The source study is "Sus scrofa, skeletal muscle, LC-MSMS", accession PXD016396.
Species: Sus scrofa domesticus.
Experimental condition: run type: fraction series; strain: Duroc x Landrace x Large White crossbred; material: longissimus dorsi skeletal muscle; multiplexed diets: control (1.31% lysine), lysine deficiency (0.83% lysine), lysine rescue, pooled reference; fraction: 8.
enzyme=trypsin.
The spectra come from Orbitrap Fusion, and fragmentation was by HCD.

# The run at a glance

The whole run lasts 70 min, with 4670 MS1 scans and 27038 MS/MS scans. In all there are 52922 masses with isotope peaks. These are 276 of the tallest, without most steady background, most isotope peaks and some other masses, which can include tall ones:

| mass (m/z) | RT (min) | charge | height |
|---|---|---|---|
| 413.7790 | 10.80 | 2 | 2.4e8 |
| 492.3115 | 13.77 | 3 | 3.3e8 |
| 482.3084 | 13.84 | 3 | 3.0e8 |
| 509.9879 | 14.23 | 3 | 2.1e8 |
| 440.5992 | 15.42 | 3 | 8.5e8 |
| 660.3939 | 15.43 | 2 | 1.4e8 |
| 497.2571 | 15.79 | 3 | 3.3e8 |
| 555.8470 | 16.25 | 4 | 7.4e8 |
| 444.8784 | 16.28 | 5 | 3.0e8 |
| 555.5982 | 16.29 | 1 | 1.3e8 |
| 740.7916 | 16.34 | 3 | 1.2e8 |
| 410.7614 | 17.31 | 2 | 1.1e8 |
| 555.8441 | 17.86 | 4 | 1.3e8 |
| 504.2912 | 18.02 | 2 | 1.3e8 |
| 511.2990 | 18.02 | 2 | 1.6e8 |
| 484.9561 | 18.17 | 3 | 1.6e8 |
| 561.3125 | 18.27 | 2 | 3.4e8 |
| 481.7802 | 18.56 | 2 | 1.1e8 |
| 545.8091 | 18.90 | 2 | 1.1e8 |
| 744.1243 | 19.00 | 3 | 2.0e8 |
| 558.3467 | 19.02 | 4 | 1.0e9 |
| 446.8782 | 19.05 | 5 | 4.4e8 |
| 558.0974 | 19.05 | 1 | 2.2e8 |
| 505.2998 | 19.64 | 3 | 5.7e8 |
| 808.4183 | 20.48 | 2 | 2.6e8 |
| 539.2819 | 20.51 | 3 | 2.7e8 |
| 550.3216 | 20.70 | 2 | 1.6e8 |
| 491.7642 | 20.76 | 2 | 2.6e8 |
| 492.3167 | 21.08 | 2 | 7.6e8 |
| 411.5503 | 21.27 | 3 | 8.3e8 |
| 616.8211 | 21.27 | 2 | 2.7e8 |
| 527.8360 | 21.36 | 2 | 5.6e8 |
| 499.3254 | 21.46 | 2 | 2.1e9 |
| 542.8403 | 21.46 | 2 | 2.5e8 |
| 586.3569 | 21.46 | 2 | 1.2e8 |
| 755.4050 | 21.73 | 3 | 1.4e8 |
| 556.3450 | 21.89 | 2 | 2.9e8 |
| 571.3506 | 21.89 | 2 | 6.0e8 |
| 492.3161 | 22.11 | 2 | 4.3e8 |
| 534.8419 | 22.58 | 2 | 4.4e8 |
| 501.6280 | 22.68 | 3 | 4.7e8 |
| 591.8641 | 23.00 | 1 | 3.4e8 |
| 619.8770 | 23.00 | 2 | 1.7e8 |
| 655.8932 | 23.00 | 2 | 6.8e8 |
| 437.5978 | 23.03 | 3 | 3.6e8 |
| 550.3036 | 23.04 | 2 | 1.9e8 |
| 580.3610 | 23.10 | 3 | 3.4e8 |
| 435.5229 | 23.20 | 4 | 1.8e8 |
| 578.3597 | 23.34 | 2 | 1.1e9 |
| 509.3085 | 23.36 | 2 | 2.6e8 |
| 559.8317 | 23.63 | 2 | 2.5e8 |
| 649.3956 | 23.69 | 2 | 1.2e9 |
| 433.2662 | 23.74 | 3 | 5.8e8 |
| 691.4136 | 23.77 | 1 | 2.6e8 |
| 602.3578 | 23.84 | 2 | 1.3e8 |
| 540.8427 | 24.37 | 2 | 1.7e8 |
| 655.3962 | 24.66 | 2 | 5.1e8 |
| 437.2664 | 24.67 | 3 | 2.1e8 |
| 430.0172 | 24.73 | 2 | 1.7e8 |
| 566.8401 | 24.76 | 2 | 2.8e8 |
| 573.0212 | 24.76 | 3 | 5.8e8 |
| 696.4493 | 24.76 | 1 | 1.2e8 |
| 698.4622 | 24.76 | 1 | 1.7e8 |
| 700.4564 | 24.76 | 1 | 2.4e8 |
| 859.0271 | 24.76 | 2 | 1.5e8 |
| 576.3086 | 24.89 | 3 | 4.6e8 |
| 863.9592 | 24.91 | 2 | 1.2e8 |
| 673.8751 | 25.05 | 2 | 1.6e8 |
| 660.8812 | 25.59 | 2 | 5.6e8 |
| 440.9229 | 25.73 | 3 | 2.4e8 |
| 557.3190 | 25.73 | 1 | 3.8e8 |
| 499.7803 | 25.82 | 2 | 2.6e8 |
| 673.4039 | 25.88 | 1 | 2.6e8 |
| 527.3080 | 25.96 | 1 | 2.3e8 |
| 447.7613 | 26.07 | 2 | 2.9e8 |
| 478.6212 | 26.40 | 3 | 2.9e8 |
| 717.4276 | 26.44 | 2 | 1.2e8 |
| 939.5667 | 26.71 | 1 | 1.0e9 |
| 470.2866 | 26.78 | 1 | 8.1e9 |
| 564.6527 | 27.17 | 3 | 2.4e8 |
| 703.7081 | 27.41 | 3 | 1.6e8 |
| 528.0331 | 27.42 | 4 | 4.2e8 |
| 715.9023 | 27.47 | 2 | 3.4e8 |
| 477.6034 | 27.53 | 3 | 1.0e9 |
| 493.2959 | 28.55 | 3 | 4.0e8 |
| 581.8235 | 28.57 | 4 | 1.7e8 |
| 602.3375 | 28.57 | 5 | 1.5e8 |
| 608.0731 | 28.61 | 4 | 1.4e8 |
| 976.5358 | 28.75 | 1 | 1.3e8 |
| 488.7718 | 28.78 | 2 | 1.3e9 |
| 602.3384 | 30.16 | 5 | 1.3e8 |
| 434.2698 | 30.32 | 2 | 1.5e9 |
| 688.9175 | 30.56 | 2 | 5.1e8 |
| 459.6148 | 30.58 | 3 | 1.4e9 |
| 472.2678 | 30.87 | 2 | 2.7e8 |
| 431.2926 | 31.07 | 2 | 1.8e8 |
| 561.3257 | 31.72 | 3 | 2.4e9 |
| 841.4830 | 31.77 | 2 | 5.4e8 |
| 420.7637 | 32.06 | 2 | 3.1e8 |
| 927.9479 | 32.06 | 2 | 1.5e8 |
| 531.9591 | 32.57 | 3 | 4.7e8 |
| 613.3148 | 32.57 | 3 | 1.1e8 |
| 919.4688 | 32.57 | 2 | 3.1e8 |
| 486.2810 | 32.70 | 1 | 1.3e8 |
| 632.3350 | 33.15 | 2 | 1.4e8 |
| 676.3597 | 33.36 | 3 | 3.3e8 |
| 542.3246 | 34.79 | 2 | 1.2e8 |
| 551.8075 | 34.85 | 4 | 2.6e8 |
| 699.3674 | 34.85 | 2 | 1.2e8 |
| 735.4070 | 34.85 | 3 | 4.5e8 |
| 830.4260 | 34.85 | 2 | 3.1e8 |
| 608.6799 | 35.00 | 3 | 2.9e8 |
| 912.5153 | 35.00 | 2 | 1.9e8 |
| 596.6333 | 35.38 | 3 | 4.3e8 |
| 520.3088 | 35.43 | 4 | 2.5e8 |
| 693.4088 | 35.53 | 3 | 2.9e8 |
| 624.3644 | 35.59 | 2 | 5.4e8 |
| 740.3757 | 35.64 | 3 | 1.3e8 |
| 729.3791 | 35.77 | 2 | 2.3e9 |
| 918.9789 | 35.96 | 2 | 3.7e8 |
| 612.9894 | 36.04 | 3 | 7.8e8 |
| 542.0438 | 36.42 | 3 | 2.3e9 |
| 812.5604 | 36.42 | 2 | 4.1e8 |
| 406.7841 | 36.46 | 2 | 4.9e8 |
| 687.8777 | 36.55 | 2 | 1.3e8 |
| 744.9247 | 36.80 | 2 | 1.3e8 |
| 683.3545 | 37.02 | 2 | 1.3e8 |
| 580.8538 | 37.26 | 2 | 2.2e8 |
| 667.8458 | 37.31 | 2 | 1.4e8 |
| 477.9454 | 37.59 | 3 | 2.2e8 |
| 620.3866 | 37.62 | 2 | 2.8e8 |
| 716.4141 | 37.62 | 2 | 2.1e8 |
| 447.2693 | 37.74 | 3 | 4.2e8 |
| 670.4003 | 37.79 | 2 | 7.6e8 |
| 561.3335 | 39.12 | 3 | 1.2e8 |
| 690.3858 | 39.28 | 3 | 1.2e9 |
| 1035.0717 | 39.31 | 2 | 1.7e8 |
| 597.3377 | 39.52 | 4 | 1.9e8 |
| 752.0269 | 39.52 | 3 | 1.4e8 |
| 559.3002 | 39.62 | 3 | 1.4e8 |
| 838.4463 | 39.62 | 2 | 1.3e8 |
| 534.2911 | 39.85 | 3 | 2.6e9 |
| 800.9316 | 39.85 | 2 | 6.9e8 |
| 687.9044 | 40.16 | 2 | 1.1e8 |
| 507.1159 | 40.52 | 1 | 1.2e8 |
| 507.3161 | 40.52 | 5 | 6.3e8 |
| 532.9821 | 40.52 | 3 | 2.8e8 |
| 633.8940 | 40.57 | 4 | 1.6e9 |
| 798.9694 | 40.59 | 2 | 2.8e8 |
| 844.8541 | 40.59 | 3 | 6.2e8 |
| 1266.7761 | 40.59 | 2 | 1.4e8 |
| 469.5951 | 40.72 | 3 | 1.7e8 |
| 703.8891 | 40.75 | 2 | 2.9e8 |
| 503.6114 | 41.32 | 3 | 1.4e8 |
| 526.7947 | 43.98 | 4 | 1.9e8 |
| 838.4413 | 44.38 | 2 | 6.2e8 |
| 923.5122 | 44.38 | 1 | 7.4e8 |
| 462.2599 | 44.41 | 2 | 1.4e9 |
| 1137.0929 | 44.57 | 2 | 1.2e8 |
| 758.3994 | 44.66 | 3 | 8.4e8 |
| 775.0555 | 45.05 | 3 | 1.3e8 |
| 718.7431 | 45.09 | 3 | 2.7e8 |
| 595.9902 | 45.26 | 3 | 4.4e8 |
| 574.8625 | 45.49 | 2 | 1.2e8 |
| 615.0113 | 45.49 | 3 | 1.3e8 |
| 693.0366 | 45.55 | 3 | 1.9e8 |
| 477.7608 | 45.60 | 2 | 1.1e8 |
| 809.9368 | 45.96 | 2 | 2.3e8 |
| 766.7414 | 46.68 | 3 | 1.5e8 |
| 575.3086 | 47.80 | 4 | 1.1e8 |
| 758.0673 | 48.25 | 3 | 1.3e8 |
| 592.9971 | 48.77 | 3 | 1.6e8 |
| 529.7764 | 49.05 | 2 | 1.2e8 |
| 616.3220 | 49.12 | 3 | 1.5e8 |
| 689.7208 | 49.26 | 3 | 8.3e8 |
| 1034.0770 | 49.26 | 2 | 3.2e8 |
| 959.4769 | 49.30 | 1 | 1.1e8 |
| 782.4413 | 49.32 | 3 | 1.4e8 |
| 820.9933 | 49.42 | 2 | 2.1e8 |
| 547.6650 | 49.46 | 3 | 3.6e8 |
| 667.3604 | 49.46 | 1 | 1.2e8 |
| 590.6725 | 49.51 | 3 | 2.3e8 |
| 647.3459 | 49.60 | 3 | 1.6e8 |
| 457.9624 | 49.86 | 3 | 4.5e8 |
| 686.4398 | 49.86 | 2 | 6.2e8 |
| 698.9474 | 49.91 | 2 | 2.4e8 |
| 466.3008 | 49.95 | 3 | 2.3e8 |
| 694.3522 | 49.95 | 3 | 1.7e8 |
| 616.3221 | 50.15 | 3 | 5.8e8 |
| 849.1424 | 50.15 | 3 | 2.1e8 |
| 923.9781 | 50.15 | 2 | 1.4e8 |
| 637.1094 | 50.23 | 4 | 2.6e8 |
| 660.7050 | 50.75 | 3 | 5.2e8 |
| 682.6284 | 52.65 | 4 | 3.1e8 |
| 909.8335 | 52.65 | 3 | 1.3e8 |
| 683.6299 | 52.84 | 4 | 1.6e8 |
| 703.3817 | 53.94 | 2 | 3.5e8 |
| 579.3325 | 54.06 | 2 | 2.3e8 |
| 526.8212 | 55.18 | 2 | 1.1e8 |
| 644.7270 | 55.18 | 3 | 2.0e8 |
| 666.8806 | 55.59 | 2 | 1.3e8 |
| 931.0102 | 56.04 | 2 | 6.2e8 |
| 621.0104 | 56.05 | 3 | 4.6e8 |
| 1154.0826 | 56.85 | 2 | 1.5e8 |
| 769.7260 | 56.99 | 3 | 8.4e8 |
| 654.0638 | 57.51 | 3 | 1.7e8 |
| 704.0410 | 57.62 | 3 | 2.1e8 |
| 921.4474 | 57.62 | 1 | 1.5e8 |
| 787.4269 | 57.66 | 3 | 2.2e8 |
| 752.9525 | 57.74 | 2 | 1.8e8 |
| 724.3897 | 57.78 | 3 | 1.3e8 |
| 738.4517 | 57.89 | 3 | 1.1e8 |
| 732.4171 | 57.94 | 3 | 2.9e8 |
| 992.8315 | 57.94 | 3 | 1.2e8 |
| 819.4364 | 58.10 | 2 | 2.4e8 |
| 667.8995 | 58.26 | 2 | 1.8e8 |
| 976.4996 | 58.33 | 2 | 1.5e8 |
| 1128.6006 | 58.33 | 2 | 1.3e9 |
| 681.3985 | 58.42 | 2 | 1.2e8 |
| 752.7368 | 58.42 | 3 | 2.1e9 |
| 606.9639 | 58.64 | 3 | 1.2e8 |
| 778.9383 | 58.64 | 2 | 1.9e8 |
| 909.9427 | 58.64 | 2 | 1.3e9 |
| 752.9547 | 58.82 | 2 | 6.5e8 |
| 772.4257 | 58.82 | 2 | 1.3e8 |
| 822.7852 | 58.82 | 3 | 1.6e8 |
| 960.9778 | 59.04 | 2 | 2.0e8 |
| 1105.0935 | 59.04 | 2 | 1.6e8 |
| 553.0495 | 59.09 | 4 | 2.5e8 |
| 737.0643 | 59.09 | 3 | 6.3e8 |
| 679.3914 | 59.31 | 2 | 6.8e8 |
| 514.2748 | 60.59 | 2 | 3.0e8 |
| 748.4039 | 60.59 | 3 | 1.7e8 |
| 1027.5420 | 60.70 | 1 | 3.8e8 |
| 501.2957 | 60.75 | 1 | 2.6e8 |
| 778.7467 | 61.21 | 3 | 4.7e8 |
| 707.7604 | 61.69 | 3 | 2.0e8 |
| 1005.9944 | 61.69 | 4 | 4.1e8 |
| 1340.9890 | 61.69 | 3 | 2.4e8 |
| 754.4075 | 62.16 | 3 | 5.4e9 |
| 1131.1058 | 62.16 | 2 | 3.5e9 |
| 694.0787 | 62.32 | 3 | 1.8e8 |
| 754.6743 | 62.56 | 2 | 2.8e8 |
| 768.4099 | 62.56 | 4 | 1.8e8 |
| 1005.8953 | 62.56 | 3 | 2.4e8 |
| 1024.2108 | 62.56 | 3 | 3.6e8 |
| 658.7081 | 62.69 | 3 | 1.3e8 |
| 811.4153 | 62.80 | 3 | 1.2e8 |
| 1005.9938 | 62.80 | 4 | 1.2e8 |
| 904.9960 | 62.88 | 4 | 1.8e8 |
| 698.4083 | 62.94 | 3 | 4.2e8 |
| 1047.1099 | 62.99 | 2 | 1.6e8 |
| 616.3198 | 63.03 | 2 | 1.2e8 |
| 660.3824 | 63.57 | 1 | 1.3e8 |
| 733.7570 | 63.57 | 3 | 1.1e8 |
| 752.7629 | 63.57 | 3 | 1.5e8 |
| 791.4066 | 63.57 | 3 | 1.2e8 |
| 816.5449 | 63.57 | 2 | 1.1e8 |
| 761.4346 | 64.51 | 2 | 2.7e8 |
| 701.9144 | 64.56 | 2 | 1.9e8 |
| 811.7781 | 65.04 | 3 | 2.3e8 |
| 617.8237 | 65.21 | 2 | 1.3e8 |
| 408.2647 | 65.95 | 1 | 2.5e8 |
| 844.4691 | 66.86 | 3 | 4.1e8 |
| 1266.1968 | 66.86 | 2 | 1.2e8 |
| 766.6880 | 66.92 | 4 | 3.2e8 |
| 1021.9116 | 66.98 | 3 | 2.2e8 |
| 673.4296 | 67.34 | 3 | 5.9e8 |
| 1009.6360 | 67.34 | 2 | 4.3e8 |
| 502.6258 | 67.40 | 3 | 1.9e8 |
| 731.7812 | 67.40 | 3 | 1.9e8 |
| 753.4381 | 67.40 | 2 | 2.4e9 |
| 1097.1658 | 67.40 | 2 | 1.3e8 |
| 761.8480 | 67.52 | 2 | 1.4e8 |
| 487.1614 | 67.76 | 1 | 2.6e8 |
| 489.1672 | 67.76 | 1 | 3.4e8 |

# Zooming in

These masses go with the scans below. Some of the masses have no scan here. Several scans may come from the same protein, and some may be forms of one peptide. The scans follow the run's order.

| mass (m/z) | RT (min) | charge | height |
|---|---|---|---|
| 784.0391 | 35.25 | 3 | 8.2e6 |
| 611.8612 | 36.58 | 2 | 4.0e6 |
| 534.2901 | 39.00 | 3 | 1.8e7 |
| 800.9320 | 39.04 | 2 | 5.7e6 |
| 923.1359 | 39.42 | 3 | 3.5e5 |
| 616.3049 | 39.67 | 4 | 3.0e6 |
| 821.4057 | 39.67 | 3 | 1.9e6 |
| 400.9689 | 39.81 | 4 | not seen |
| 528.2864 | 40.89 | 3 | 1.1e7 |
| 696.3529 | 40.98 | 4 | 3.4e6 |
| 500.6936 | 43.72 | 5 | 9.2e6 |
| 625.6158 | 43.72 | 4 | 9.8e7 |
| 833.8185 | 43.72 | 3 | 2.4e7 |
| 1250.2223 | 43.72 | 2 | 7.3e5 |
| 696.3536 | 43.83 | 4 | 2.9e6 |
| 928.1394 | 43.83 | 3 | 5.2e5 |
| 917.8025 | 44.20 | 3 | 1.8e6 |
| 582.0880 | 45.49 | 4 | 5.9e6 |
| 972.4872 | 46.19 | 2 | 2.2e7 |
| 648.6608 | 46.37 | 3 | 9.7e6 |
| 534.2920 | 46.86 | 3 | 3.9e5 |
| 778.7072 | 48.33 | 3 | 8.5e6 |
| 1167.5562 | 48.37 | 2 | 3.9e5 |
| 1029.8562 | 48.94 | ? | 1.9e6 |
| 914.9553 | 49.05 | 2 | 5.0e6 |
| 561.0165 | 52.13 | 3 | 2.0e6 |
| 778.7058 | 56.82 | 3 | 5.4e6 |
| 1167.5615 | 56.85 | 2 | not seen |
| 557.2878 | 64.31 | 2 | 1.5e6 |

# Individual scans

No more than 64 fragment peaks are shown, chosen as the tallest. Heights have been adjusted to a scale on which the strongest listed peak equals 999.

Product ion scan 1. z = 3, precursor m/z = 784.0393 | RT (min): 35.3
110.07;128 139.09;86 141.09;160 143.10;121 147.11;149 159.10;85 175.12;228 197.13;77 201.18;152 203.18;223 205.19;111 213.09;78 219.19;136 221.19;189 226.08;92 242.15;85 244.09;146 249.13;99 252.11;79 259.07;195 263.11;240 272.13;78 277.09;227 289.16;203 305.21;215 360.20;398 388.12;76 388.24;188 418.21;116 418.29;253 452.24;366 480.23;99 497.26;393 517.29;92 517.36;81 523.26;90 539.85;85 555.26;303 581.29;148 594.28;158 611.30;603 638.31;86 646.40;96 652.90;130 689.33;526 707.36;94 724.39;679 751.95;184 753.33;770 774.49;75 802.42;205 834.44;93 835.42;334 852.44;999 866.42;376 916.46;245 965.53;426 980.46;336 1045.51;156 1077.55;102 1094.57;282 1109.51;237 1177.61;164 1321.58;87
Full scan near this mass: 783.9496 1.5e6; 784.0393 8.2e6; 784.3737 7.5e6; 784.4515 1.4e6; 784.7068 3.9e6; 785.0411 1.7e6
Call: (itraq8)-M(ox)EGDLNEM(ox)EIQLNHANR, 0.99
Ion assignments:
mz,ion
110.07,imm(H)
175.12,y1
226.08,int(NE-H2O)
242.15,int(IQ)
244.09,int(NE)
249.13,y4²⁺
252.11,int(NH)
259.07,int(EM(ox)-H2O)
272.13,y2-NH3
277.09,int(EM(ox))
289.16,y2
360.20,y3
418.21,y7-NH3²⁺
452.24,b1
480.23,y4-NH3
497.26,y4
581.29,b2
594.28,y5-NH3
611.30,y5
638.31,b3
707.36,y6-NH3
724.39,y6
753.33,b4
802.42,b5-CH4SO
835.42,y7-NH3
852.44,y7
866.42,b5
916.46,b6-CH4SO
965.53,y8
980.46,b6
1045.51,b7-CH4SO
1077.55,y9-NH3
1094.57,y9
1109.51,b7
1177.61,y10-CH4SO

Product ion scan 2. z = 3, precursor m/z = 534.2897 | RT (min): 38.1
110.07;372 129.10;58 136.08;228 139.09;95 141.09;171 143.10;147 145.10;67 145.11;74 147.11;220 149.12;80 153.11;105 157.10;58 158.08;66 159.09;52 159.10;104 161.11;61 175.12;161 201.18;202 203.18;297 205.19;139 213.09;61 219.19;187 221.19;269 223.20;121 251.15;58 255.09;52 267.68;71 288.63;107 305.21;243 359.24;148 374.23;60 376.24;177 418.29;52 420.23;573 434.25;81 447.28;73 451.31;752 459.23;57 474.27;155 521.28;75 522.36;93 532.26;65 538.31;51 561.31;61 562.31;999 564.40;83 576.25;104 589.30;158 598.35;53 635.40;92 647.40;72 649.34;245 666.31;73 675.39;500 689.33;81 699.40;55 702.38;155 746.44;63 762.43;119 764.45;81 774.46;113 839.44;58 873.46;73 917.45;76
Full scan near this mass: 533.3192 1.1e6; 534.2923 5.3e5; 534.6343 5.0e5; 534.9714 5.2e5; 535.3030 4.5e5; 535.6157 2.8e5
Call: (itraq8)-DTQLHLDDALR, 0.35; else (itraq8)-DTQIHLDDALR, 0.30; else (itraq8)-DTQLHLDDAIR, 0.30
Ion assignments, assuming the first:
mz,ion
110.07,imm(H)
175.12,y1
359.24,y3
420.23,b1
474.27,y4
521.28,b2
589.30,y5
649.34,b3
702.38,y6
762.43,b4
839.44,y7

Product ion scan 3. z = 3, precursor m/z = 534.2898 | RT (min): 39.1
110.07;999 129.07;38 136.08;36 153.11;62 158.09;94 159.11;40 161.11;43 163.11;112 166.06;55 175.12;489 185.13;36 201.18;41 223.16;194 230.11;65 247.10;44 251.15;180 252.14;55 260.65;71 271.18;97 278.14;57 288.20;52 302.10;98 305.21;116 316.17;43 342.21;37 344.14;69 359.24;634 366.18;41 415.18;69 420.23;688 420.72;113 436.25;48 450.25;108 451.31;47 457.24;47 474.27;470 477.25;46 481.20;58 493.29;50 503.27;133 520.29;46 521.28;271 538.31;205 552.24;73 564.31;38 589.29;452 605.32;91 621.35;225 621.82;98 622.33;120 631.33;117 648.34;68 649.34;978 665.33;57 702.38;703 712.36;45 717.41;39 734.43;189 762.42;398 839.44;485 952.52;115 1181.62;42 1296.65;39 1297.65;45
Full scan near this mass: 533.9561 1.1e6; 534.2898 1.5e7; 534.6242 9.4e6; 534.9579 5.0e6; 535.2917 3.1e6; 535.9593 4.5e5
Call: (itraq8)-DTQIHLDDALR, 0.35; else (itraq8)-DTQLHLDDAIR, 0.30; else (itraq8)-DTQLHLDDALR, 0.30
Ion assignments, assuming the first:
mz,ion
110.07,imm(H)
158.09,y1-NH3
175.12,y1
185.13,int(AL)
223.16,int(IH-CO)
230.11,int(TQ)
251.15,int(IH)
271.18,y2-NH3
288.20,y2
302.10,int(DDA)
342.21,y3-NH3
344.14,int(LDD)
359.24,y3
366.18,int(HLD)
415.18,int(LDDA)
420.23,b1
450.25,b5²⁺
457.24,y4-NH3
474.27,y4
481.20,int(HLDD)
493.29,a2
503.27,b2-H2O
521.28,b2
564.31,b7²⁺
589.29,y5
621.35,a3
621.82,b8²⁺
631.33,b3-H2O
648.34,b9-H2O²⁺
649.34,b3
702.38,y6
762.42,b4
839.44,y7
952.52,y8
1181.62,y10
1296.65,b9-NH3
1297.65,b9-NH3 M+1

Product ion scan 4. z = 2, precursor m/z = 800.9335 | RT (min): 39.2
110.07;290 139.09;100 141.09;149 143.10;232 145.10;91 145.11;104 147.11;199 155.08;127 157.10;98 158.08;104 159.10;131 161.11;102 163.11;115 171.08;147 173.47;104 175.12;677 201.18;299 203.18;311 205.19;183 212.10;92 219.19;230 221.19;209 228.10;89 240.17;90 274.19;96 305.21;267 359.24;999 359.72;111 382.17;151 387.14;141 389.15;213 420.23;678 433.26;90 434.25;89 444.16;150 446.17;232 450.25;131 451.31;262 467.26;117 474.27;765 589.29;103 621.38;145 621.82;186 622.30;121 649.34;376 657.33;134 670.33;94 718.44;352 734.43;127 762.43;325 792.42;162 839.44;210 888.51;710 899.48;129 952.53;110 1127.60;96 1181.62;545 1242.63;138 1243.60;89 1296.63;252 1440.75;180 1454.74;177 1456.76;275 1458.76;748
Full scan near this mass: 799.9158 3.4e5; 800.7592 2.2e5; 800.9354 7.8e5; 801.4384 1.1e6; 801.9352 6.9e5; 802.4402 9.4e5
Call: (itraq8)-DTQIHLDDALR, 0.35; else (itraq8)-DTQLHLDDAIR, 0.30; else (itraq8)-DTQLHLDDALR, 0.30
Ion assignments, assuming the first:
mz,ion
110.07,imm(H)
175.12,y1
359.24,y3
420.23,b1
450.25,b5²⁺
474.27,y4
589.29,y5
621.82,b8²⁺
649.34,b3
657.33,b9²⁺
734.43,a4
762.43,b4
792.42,prec-NH3²⁺
839.44,y7
899.48,b5
952.53,y8
1127.60,b7
1181.62,y10
1242.63,b8
1296.63,b9-NH3

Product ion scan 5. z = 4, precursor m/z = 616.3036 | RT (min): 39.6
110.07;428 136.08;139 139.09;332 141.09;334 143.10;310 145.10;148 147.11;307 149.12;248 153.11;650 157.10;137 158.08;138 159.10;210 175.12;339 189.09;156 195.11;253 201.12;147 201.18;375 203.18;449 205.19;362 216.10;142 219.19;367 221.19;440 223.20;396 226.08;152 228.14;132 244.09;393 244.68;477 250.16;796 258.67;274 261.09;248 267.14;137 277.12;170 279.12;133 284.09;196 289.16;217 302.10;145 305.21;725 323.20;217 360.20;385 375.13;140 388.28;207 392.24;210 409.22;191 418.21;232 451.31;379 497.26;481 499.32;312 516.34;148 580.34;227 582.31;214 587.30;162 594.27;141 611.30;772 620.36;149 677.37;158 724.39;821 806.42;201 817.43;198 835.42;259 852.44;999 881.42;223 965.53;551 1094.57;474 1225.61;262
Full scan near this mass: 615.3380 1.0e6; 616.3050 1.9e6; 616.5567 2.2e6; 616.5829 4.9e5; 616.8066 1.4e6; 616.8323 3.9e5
Against scan 1, this peptide measures about 112.09 Da heavier. Shared peaks include scan 1's y2, y3, y4, y5, y6, y7, y8 and y9.
Call: K(itraq8)M(ox)EGDLNEMEIQLNHANR, 0.80; else (itraq8)-KM(ox)EGDLNEMEIQLNHANR, 0.20
Ion assignments, assuming the first:
mz,ion
110.07,imm(H)
175.12,y1
284.09,int(EGD-H2O)
289.16,y2
302.10,int(EGD)
360.20,y3
375.13,int(NEM)
418.21,y7-NH3²⁺
497.26,y4
580.34,b2
594.27,y5-NH3
611.30,y5
724.39,y6
835.42,y7-NH3
852.44,y7
965.53,y8
1094.57,y9
1225.61,y10

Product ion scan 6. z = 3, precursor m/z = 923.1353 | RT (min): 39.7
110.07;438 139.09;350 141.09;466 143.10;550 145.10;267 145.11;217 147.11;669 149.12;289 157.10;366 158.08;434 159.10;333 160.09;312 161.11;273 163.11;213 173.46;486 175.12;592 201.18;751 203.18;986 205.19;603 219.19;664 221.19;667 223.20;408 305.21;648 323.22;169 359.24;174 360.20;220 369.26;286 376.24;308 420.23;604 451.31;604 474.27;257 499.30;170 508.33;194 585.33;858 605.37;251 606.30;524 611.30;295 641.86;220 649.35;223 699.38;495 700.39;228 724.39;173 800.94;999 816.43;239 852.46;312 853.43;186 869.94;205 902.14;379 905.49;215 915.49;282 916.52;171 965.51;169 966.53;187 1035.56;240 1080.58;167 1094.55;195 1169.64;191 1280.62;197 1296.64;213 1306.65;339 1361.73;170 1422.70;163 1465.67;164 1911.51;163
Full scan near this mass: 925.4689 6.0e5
Compared with scan 1, this peptide measures about 417.29 Da heavier. Shared peaks include scan 1's y1, y3, y5, y6, y7, y8 and y9.
Call: (itraq8)-K(itraq8)MEGDLN(deam)EM(ox)EIQLNHANR, 0.80; else (itraq8)-K(itraq8)MEGDLNEM(ox)EIQLNHANR as its M+1 isotope, 0.10
Ion assignments, assuming the first:
mz,ion
110.07,imm(H)
175.12,y1
360.20,y3
369.26,b1²⁺
499.30,b3²⁺
585.33,b5²⁺
611.30,y5
641.86,b6²⁺
699.38,b7²⁺
724.39,y6
852.46,y7
965.51,y8
1094.55,y9
1169.64,b5
1306.65,y11-CH4SO

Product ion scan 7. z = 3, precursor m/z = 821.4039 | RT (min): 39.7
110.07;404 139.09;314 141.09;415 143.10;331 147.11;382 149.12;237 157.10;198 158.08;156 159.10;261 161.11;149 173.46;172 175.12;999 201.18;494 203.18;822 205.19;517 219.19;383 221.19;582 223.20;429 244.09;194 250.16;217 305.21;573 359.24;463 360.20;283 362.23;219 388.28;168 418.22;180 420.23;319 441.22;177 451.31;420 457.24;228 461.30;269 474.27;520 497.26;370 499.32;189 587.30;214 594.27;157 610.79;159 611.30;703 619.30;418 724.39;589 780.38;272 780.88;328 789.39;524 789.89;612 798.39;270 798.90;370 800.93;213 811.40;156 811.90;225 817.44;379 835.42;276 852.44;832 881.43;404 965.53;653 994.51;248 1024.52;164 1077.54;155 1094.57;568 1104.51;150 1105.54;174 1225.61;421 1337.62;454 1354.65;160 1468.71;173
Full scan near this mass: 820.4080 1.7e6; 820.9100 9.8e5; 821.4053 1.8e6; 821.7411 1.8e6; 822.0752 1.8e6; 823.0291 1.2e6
Compared with scan 1, this peptide measures about 112.09 Da heavier. The peaks in common include scan 1's y1, y3, y4, y5, y6, y7, y8 and y9.
Call: K(itraq8)M(ox)EGDLNEMEIQLNHANR, 0.60; else (itraq8)-KM(ox)EGDLNEMEIQLNHANR, 0.40
Ion assignments, assuming the first:
mz,ion
110.07,imm(H)
175.12,y1
360.20,y3
441.22,b5²⁺
497.26,y4
594.27,y5-NH3
611.30,y5
619.30,b8²⁺
724.39,y6
817.44,b5-CH4SO
835.42,y7-NH3
852.44,y7
881.43,b5
965.53,y8
994.51,b6
1077.54,y9-NH3
1094.57,y9
1225.61,y10
1337.62,y11-NH3
1354.65,y11
1468.71,y12

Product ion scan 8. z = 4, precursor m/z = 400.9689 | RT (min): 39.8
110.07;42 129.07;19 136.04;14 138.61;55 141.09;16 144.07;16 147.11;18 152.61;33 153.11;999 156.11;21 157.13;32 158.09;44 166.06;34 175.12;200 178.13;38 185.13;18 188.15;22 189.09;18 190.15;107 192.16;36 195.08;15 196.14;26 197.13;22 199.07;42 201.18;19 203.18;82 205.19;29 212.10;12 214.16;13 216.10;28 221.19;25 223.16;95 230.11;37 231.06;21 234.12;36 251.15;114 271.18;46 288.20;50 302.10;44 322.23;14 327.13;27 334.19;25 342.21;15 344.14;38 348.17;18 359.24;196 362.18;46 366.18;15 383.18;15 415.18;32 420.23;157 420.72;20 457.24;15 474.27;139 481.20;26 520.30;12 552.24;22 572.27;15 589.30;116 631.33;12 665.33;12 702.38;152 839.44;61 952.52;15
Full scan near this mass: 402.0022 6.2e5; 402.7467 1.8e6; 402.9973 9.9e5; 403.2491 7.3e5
Call: (itraq8)-DTQIHLDDALR, 0.35; else (itraq8)-DTQLHLDDAIR, 0.30; else (itraq8)-DTQLHLDDALR, 0.30
Ion assignments, assuming the first:
mz,ion
110.07,imm(H)
158.09,y1-NH3
175.12,y1
271.18,y2-NH3
288.20,y2
302.10,int(DDA)
342.21,y3-NH3
344.14,int(LDD)
359.24,y3
366.18,int(HLD)
415.18,int(LDDA)
457.24,y4-NH3
474.27,y4
481.20,int(HLDD)
572.27,y5-NH3
589.30,y5
631.33,b3-H2O
702.38,y6
839.44,y7
952.52,y8

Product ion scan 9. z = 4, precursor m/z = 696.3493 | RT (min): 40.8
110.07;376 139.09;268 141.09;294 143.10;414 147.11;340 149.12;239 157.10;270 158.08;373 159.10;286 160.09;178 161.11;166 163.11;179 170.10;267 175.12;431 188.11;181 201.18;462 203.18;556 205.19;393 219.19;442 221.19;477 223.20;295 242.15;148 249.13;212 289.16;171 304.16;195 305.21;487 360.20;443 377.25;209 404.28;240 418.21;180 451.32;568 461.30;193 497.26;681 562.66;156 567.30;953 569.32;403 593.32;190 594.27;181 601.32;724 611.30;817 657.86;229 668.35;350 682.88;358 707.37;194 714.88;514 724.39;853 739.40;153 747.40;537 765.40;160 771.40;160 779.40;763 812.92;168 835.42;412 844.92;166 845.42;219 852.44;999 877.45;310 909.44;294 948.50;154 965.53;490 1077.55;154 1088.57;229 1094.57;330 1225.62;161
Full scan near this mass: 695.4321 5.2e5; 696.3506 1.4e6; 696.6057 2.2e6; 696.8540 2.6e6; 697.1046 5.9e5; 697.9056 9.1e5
Relative to scan 1, the neutral mass is about 432.27 Da heavier. Shared peaks include that scan's y3, y4, y4²⁺, y5, y6, y7, y8 and y9.
Call: (itraq8)-K(itraq8)M(ox)EGDLNEM(ox)EIQLNHANR, 0.99
Ion assignments:
mz,ion
110.07,imm(H)
175.12,y1
249.13,y4²⁺
289.16,y2
360.20,y3
418.21,y7-NH3²⁺
497.26,y4
593.32,b5²⁺
594.27,y5-NH3
611.30,y5
724.39,y6
771.40,b8²⁺
835.42,y7-NH3
844.92,b9²⁺
845.42,b9²⁺ M+1
852.44,y7
909.44,b10²⁺
948.50,y8-NH3
965.53,y8
1077.55,y9-NH3
1094.57,y9

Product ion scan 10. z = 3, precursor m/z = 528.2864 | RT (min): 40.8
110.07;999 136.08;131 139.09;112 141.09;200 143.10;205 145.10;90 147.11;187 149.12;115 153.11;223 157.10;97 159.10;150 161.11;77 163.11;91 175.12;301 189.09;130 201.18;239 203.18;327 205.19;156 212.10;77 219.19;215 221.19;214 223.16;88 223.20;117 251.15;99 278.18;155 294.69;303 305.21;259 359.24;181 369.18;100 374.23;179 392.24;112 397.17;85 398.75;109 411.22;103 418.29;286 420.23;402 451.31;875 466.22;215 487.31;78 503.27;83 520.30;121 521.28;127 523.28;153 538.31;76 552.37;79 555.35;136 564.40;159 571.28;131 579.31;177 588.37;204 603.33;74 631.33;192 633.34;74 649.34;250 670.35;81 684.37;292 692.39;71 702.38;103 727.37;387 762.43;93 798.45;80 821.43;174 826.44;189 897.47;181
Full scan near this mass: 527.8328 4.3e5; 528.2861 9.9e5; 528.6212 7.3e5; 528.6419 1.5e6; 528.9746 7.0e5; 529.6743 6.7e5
Call: (itraq8)-DTQIHLDD(-h2o)ALR, 0.25; else (itraq8)-DTQIHLD(-h2o)DALR, 0.20; else (itraq8)-DTQLHLD(-h2o)DAIR, 0.20; else (itraq8)-DTQLHLD(-h2o)DALR, 0.20
Ion assignments, assuming the first:
mz,ion
110.07,imm(H)
175.12,y1
359.24,y3
392.24,a1
397.17,int(LDD(-h2o)A)
411.22,y7²⁺
420.23,b1
503.27,b2-H2O
521.28,b2
523.28,y9-NH3²⁺
571.28,y5
631.33,b3-H2O
649.34,b3
684.37,y6
762.43,b4
821.43,y7

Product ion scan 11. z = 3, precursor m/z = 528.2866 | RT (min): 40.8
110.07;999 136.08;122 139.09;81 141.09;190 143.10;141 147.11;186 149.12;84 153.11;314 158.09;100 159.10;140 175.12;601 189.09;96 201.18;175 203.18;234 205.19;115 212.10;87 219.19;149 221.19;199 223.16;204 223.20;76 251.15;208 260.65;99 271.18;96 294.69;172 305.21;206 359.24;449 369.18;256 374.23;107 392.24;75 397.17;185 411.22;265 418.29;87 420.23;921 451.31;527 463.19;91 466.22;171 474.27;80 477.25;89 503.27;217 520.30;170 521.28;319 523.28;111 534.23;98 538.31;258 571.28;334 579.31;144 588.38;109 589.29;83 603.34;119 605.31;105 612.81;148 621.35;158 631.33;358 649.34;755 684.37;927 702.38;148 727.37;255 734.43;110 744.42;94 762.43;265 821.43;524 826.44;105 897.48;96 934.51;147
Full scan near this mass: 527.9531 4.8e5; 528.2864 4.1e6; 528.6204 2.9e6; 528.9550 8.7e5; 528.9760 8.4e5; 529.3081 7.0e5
Call: unidentified

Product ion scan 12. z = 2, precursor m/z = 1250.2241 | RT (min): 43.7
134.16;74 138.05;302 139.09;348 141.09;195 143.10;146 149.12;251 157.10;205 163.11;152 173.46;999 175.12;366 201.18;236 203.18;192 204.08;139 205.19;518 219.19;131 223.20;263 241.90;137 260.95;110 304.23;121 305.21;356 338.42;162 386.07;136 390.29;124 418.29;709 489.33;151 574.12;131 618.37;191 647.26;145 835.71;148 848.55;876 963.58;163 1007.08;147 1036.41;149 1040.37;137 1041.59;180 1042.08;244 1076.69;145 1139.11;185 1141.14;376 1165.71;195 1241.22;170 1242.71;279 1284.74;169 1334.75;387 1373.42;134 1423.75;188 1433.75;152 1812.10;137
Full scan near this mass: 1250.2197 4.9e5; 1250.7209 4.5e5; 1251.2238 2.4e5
Call: (itraq8)-IAEK(itraq8)DEEIDQLK(itraq8)R, 0.99
Ion assignments:
mz,ion
175.12,y1
305.21,tag ion
390.29,a1
418.29,b1
489.33,b2
618.37,b3
848.55,y4
963.58,y5
1041.59,y12²⁺
1076.69,y6
1165.71,b5
1241.22,prec-H2O²⁺
1334.75,y8
1423.75,b7

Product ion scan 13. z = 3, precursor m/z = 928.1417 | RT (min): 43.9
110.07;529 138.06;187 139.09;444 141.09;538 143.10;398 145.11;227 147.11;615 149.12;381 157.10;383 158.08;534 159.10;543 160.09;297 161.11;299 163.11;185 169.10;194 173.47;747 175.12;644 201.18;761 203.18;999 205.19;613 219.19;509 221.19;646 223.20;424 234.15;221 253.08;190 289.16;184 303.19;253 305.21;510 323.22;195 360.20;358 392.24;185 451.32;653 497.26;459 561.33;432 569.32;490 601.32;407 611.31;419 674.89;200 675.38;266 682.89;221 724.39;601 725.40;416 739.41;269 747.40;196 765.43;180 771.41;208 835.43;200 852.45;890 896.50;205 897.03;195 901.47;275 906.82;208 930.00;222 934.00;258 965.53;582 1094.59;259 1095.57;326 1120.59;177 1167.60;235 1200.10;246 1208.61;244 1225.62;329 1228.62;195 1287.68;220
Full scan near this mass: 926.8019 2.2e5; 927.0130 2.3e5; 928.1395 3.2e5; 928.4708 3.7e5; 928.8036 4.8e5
The same neutral mass as scan 9, in a different charge state, but 3 min later. Shared peaks include that scan's y2, y3, y4, y5, y6, y7, y8 and y9.
Call: (itraq8)-K(itraq8)M(ox)EGDLNEM(ox)EIQLNHANR, 0.98
Ion assignments:
mz,ion
110.07,imm(H)
175.12,y1
289.16,y2
360.20,y3
497.26,y4
611.31,y5
724.39,y6
771.41,b8²⁺
835.43,y7-NH3
852.45,y7
965.53,y8
1094.59,y9

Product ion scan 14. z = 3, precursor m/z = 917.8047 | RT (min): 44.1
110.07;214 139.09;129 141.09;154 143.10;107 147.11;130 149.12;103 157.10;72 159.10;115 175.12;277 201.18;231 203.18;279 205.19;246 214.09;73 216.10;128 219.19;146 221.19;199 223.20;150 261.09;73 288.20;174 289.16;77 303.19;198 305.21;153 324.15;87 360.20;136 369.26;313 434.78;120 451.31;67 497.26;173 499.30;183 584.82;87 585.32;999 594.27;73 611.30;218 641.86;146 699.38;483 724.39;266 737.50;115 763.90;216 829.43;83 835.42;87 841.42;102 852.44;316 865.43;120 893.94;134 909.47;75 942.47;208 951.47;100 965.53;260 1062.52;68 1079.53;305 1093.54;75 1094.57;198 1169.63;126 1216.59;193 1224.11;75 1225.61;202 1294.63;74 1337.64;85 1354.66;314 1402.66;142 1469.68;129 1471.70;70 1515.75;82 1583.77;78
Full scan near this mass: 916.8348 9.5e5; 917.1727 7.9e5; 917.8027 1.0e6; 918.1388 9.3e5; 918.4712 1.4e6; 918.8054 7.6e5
Against scan 9, this peptide measures about 30.98 Da lighter. The peaks in common include scan 9's y2, y3, y4, y5, y6, y7, y8 and y9. Moved by the same mass, divided by the ion's charge: scan 9's b9²⁺ to 829.43, b10²⁺ to 893.94.
Call: (itraq8)-K(itraq8)MEGDLN(deam)EMEIQLNHANR, 0.99
Ion assignments:
mz,ion
110.07,imm(H)
175.12,y1
261.09,int(ME)
289.16,y2
360.20,y3
369.26,b1²⁺
434.78,b2²⁺
497.26,y4
499.30,b3²⁺
585.32,b5²⁺
594.27,y5-NH3
611.30,y5
641.86,b6²⁺
699.38,b7²⁺
724.39,y6
737.50,b1
763.90,b8²⁺
829.43,b9²⁺
835.42,y7-NH3
852.44,y7
893.94,b10²⁺
965.53,y8
1094.57,y9
1169.63,b5
1225.61,y10
1337.64,y11-NH3
1354.66,y11
1469.68,y12

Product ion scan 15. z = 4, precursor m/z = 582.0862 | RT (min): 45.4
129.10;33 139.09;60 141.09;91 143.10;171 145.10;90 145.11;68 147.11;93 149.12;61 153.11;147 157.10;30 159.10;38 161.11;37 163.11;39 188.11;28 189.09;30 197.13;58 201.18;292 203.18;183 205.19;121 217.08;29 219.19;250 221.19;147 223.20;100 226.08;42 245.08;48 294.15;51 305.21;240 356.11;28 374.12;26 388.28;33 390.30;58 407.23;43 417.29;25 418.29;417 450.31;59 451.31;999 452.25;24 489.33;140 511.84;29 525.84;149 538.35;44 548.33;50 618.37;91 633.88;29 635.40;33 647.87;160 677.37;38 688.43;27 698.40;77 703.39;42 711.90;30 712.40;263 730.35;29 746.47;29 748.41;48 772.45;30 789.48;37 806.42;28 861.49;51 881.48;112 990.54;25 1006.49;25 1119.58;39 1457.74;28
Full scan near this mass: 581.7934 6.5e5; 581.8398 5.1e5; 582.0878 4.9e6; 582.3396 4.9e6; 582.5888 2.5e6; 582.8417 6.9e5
Compared with scan 12, this peptide measures about 174.12 Da lighter. Recurring here: scan 12's b1, b2 and b3.
Call: (itraq8)-IAEK(itraq8)DEEID(-h2o)QLK(itraq8), 0.75; else (itraq8)-IAEK(itraq8)DEE(-h2o)IDQLK(itraq8), 0.10
Ion assignments, assuming the first:
mz,ion
217.08,int(DE-CO)
226.08,int(D(-h2o)Q)
245.08,int(DE)
356.11,int(DEE-H2O)
374.12,int(DEE)
390.30,a1
418.29,b1
451.31,y1
452.25,int(ID(-h2o)QL)
489.33,b2
525.84,b4²⁺
548.33,int(K(itraq8)D)
618.37,b3
647.87,b6²⁺
677.37,int(EK(itraq8)D)
703.39,b7-H2O²⁺
712.40,b7²⁺
748.41,int(AEK(itraq8)D)
772.45,y4-NH3
789.48,y4
806.42,int(EK(itraq8)DE)
881.48,b10²⁺

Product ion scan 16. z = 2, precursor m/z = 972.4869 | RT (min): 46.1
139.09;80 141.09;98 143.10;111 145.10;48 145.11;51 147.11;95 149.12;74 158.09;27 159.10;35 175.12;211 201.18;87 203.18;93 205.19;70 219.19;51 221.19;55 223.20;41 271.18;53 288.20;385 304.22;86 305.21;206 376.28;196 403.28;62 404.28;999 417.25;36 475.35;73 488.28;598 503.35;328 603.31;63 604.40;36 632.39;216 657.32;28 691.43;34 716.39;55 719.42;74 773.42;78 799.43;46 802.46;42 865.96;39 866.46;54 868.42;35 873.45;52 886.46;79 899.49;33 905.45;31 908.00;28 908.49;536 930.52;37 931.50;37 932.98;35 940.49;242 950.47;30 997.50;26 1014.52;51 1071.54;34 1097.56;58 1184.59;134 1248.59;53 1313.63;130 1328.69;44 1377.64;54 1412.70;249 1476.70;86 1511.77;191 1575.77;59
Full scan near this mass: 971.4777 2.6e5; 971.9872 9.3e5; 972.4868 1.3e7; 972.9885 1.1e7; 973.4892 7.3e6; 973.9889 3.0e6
Call: (itraq8)-VVESM(ox)QSM(ox)LDAEIR, 0.99
Ion assignments:
mz,ion
158.09,y1-NH3
175.12,y1
271.18,y2-NH3
288.20,y2
376.28,a1
404.28,b1
417.25,y3
475.35,a2
488.28,y4
503.35,b2
603.31,y5
604.40,a3
632.39,b3
691.43,a4
716.39,y6
719.42,b4
799.43,y7-CH4SO
802.46,b5-CH4SO
866.46,b5
886.46,y8-CH4SO
930.52,b6-CH4SO
940.49,prec-CH4SO²⁺
950.47,y8
1014.52,y9-CH4SO
1248.59,y11-CH4SO
1377.64,y12-CH4SO
1476.70,y13-CH4SO

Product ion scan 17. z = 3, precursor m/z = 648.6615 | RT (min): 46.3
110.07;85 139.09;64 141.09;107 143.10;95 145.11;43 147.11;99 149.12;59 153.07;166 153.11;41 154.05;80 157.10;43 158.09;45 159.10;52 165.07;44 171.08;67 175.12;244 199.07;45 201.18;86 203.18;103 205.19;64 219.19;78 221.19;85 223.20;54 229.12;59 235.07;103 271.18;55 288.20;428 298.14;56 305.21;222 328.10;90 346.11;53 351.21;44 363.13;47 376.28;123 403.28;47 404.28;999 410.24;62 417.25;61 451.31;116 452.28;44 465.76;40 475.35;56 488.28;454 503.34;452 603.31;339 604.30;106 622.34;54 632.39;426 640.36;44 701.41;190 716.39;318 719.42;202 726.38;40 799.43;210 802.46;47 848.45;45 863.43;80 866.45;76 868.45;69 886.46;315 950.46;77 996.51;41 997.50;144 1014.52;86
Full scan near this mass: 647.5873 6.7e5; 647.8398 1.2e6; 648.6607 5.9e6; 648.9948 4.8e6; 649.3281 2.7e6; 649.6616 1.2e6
Same neutral mass as scan 16, in a different charge state and at about the same time. The peaks in common include that scan's b5, y1, y2, y3, y4, y5, y6 and y8.
Call: (itraq8)-VVESM(ox)QSM(ox)LDAEIR, 0.99
Ion assignments:
mz,ion
158.09,y1-NH3
175.12,y1
229.12,int(VE)
235.07,int(SM(ox))
271.18,y2-NH3
288.20,y2
363.13,int(SM(ox)Q)
376.28,a1
417.25,y3
488.28,y4
503.34,b2
603.31,y5
632.39,b3
701.41,b4-H2O
716.39,y6
719.42,b4
799.43,y7-CH4SO
802.46,b5-CH4SO
848.45,b5-H2O
863.43,y7
866.45,b5
886.46,y8-CH4SO
950.46,y8
1014.52,y9-CH4SO

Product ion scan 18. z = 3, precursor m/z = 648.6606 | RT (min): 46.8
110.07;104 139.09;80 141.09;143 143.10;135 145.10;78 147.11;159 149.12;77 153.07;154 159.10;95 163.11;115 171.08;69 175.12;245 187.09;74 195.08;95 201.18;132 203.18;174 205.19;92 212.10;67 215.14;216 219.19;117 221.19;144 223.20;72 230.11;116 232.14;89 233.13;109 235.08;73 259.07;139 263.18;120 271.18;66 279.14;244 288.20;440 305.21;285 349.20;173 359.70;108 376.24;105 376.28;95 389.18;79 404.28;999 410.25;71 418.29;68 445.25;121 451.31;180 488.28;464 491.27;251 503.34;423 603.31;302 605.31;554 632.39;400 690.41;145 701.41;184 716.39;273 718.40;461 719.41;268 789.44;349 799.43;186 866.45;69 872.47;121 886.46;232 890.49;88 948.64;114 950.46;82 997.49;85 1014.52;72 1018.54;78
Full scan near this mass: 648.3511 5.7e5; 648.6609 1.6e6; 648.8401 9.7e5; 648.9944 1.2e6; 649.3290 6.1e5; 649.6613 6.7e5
The same neutral mass as scan 16, in a different charge state. Recurring here: scan 16's b4, b5, y1, y2, y4, y5, y6 and y8.
Call: (itraq8)-VVESM(ox)QSM(ox)LDAEIR, 0.99
Ion assignments:
mz,ion
175.12,y1
271.18,y2-NH3
288.20,y2
376.28,a1
404.28,b1
488.28,y4
503.34,b2
603.31,y5
632.39,b3
701.41,b4-H2O
716.39,y6
719.41,b4
866.45,b5
886.46,y8-CH4SO
950.46,y8

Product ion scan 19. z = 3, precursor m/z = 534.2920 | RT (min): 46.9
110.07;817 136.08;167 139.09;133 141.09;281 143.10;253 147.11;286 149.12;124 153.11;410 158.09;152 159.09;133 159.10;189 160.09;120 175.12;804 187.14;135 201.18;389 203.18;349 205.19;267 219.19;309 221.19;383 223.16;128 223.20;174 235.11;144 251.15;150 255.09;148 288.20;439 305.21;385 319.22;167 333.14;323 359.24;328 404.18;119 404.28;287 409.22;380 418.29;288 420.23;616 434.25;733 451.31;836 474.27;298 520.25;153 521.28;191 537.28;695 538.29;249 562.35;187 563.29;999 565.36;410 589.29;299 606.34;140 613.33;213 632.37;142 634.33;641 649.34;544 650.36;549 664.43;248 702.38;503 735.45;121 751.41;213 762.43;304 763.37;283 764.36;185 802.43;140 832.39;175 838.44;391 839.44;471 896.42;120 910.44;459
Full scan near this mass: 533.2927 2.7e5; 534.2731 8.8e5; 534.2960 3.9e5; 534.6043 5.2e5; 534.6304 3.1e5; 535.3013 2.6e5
Call: (itraq8)-DTQIHLDDALR, 0.35; else (itraq8)-DTQLHLDDAIR, 0.30; else (itraq8)-DTQLHLDDALR, 0.30
Ion assignments, assuming the first:
mz,ion
110.07,imm(H)
158.09,y1-NH3
175.12,y1
288.20,y2
359.24,y3
420.23,b1
474.27,y4
521.28,b2
589.29,y5
649.34,b3
702.38,y6
762.43,b4
839.44,y7
Probable second peptide in the scan: (itraq8)-EEAESTLQSFR [z=3] - y3 409.22, y4 537.28, b3 634.33, y5 650.36, y6 751.41, b4 763.37, y7 838.44

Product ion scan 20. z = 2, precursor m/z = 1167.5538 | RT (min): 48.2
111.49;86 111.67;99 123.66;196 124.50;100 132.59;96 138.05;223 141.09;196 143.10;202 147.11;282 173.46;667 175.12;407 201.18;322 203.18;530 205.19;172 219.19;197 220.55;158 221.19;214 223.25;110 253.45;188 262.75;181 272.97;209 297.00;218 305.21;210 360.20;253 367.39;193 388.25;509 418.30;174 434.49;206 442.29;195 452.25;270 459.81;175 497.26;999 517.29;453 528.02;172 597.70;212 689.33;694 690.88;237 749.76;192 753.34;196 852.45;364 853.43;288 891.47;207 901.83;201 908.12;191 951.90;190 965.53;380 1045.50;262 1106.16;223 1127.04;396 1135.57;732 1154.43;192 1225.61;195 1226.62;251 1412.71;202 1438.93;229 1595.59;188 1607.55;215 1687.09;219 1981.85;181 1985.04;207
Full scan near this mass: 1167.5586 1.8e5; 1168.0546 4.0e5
Compared with scan 1, this peptide measures about 16.00 Da lighter. The peaks in common include that scan's b1, b4, y1, y3, y4, y7 and y8.
Call: (itraq8)-M(ox)EGDLNEMEIQLNHANR, 0.99
Ion assignments:
mz,ion
175.12,y1
360.20,y3
452.25,b1
497.26,y4
517.29,b2-CH4SO
753.34,b4
852.45,y7
965.53,y8
1135.57,prec-CH4SO²⁺
1225.61,y10
1226.62,y10 M+1

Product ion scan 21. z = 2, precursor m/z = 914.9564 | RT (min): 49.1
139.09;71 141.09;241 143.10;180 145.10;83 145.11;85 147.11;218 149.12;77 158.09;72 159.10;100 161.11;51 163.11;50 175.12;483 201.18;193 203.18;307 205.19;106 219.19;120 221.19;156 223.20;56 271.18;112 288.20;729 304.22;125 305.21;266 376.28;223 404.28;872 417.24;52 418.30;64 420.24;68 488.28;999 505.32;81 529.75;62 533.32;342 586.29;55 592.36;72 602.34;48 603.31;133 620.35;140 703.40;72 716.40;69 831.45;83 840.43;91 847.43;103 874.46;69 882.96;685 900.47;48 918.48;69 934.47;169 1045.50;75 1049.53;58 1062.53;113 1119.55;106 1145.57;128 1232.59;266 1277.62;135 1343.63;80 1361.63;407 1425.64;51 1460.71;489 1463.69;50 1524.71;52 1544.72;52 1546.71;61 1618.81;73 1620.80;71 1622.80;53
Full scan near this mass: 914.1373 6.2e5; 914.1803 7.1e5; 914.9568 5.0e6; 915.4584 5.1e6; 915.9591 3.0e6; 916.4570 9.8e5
Relative to scan 16, the neutral mass is about 115.06 Da lighter. The peaks in common include that scan's b1, y1, y2, y3, y4, y5 and y6.
Call: (itraq8)-VESM(ox)QSMLDAEIR, 0.99
Ion assignments:
mz,ion
158.09,y1-NH3
175.12,y1
271.18,y2-NH3
288.20,y2
376.28,a1
404.28,b1
417.24,y3
488.28,y4
505.32,a2
533.32,b2
586.29,y5-NH3
592.36,a3
602.34,b3-H2O
603.31,y5
620.35,b3
703.40,b4-CH4SO
716.40,y6
831.45,b5-CH4SO
847.43,y7
882.96,prec-CH4SO²⁺
918.48,b6-CH4SO
934.47,y8
1045.50,y9-NH3
1049.53,b7-CH4SO
1062.53,y9
1145.57,y10-CH4SO
1232.59,y11-CH4SO
1361.63,y12-CH4SO
1425.64,y12

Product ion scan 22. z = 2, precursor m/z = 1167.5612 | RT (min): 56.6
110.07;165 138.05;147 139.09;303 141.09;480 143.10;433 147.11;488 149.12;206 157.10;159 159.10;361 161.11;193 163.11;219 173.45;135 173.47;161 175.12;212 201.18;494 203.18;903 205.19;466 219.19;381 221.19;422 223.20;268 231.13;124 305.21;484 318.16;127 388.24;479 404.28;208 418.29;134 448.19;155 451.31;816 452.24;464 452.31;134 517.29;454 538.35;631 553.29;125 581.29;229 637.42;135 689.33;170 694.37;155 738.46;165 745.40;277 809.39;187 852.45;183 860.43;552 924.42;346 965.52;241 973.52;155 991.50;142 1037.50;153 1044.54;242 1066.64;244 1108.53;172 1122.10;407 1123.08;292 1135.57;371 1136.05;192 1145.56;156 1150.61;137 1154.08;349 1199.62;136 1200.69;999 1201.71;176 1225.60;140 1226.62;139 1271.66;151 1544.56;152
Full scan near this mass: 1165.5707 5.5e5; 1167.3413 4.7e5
The same precursor as scan 20, but 8 min later. Shared peaks include that scan's b1, y1, y7, y8 and y10.
Call: (itraq8)-M(ox)EGDLNEMEIQLNHANR, 0.90
Ion assignments:
mz,ion
110.07,imm(H)
175.12,y1
452.24,b1
517.29,b2-CH4SO
553.29,a2
581.29,b2
689.33,b4-CH4SO
852.45,y7
965.52,y8
1225.60,y10

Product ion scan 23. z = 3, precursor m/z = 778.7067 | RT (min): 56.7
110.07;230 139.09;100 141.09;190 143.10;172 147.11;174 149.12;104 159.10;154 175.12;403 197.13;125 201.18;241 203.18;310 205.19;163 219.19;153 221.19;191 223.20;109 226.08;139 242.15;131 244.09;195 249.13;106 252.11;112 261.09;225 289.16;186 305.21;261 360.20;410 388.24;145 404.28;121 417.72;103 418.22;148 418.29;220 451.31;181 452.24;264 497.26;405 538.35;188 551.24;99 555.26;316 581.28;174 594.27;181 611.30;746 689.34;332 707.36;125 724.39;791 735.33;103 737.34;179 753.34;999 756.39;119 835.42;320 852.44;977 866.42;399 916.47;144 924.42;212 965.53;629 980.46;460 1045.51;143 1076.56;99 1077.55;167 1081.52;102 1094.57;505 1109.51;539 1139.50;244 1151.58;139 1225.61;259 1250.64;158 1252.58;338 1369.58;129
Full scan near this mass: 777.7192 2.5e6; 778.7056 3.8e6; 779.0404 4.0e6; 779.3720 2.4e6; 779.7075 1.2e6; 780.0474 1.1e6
The same neutral mass as scan 20, at another charge, but 9 min later. Shared peaks include that scan's b1, b4, y1, y3, y4, y7, y8 and y10.
Call: (itraq8)-M(ox)EGDLNEMEIQLNHANR, 0.99
Ion assignments:
mz,ion
110.07,imm(H)
175.12,y1
226.08,int(NE-H2O)
242.15,int(IQ)
244.09,int(NE)
249.13,y4²⁺
252.11,int(NH)
261.09,int(EM)
289.16,y2
360.20,y3
418.22,y7-NH3²⁺
452.24,b1
497.26,y4
581.28,b2
594.27,y5-NH3
611.30,y5
689.34,b4-CH4SO
707.36,y6-NH3
724.39,y6
735.33,b4-H2O
753.34,b4
835.42,y7-NH3
852.44,y7
866.42,b5
916.47,b6-CH4SO
965.53,y8
980.46,b6
1045.51,b7-CH4SO
1076.56,y9-H2O
1077.55,y9-NH3
1081.52,a7
1094.57,y9
1109.51,b7
1225.61,y10
1369.58,b9

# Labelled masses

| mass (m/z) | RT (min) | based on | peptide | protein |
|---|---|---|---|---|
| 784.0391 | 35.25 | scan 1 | (itraq8)-M(ox)EGDLNEM(ox)EIQLNHANR | MYH1 (or a close relative) |
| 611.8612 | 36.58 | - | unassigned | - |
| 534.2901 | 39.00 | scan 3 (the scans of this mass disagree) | (itraq8)-DTQIHLDDALR (I or L uncertain) | MYH1 (or a close relative) |
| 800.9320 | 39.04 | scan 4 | (itraq8)-DTQIHLDDALR (I or L uncertain) | MYH1 (or a close relative) |
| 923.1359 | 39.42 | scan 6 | (itraq8)-K(itraq8)MEGDLN(deam)EM(ox)EIQLNHANR (uncertain) | MYH1 (or a close relative) |
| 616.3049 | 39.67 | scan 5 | K(itraq8)M(ox)EGDLNEMEIQLNHANR (site uncertain) | MYH1 (or a close relative) |
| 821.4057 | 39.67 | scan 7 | K(itraq8)M(ox)EGDLNEMEIQLNHANR (site uncertain) | MYH1 (or a close relative) |
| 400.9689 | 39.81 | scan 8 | (itraq8)-DTQIHLDDALR (I or L uncertain) | MYH1 (or a close relative) |
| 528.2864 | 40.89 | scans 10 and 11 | (itraq8)-DTQIHLDD(-h2o)ALR (site uncertain) | MYH1 (or a close relative) |
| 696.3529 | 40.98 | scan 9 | (itraq8)-K(itraq8)M(ox)EGDLNEM(ox)EIQLNHANR | MYH1 (or a close relative) |
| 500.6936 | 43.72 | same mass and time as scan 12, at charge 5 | (itraq8)-IAEK(itraq8)DEEIDQLK(itraq8)R | MYH1 (or a close relative) |
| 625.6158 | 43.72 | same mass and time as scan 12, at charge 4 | (itraq8)-IAEK(itraq8)DEEIDQLK(itraq8)R | MYH1 (or a close relative) |
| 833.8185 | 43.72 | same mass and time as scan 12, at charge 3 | (itraq8)-IAEK(itraq8)DEEIDQLK(itraq8)R | MYH1 (or a close relative) |
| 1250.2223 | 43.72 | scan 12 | (itraq8)-IAEK(itraq8)DEEIDQLK(itraq8)R | MYH1 (or a close relative) |
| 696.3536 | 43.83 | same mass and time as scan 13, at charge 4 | (itraq8)-K(itraq8)M(ox)EGDLNEM(ox)EIQLNHANR | MYH1 (or a close relative) |
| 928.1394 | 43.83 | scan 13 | (itraq8)-K(itraq8)M(ox)EGDLNEM(ox)EIQLNHANR | MYH1 (or a close relative) |
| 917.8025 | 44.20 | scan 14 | (itraq8)-K(itraq8)MEGDLN(deam)EMEIQLNHANR | MYH1 (or a close relative) |
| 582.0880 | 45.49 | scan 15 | (itraq8)-IAEK(itraq8)DEEID(-h2o)QLK(itraq8) (site uncertain) | MYH1 (or a close relative) |
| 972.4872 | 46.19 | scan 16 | (itraq8)-VVESM(ox)QSM(ox)LDAEIR | MYH1 (or a close relative) |
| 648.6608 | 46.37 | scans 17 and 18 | (itraq8)-VVESM(ox)QSM(ox)LDAEIR | MYH1 (or a close relative) |
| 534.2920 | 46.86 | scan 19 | (itraq8)-DTQIHLDDALR (I or L uncertain) | MYH1 (or a close relative) |
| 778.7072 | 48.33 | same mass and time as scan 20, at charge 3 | (itraq8)-M(ox)EGDLNEMEIQLNHANR | MYH1 (or a close relative) |
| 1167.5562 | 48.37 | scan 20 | (itraq8)-M(ox)EGDLNEMEIQLNHANR | MYH1 (or a close relative) |
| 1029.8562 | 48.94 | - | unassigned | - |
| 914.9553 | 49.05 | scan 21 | (itraq8)-VESM(ox)QSMLDAEIR | MYH1 (or a close relative) |
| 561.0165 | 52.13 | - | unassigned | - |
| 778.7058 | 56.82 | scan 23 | (itraq8)-M(ox)EGDLNEMEIQLNHANR | MYH1 (or a close relative) |
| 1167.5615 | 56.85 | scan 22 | (itraq8)-M(ox)EGDLNEMEIQLNHANR | MYH1 (or a close relative) |
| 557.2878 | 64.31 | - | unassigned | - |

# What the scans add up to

- Scans 1, 2, 3, 4, 5, 6, 7, 8, 9, 10, 12, 13, 14, 15, 16, 17, 18, 19, 20, 21, 22 and 23: 8 peptides of Myosin-1 (MYH1, Q9TV61). These scans cover residues 1580-1592, 1597-1610, 1621-1638 and 1656-1666 of its 1939 residues. Each could also come from a close relative.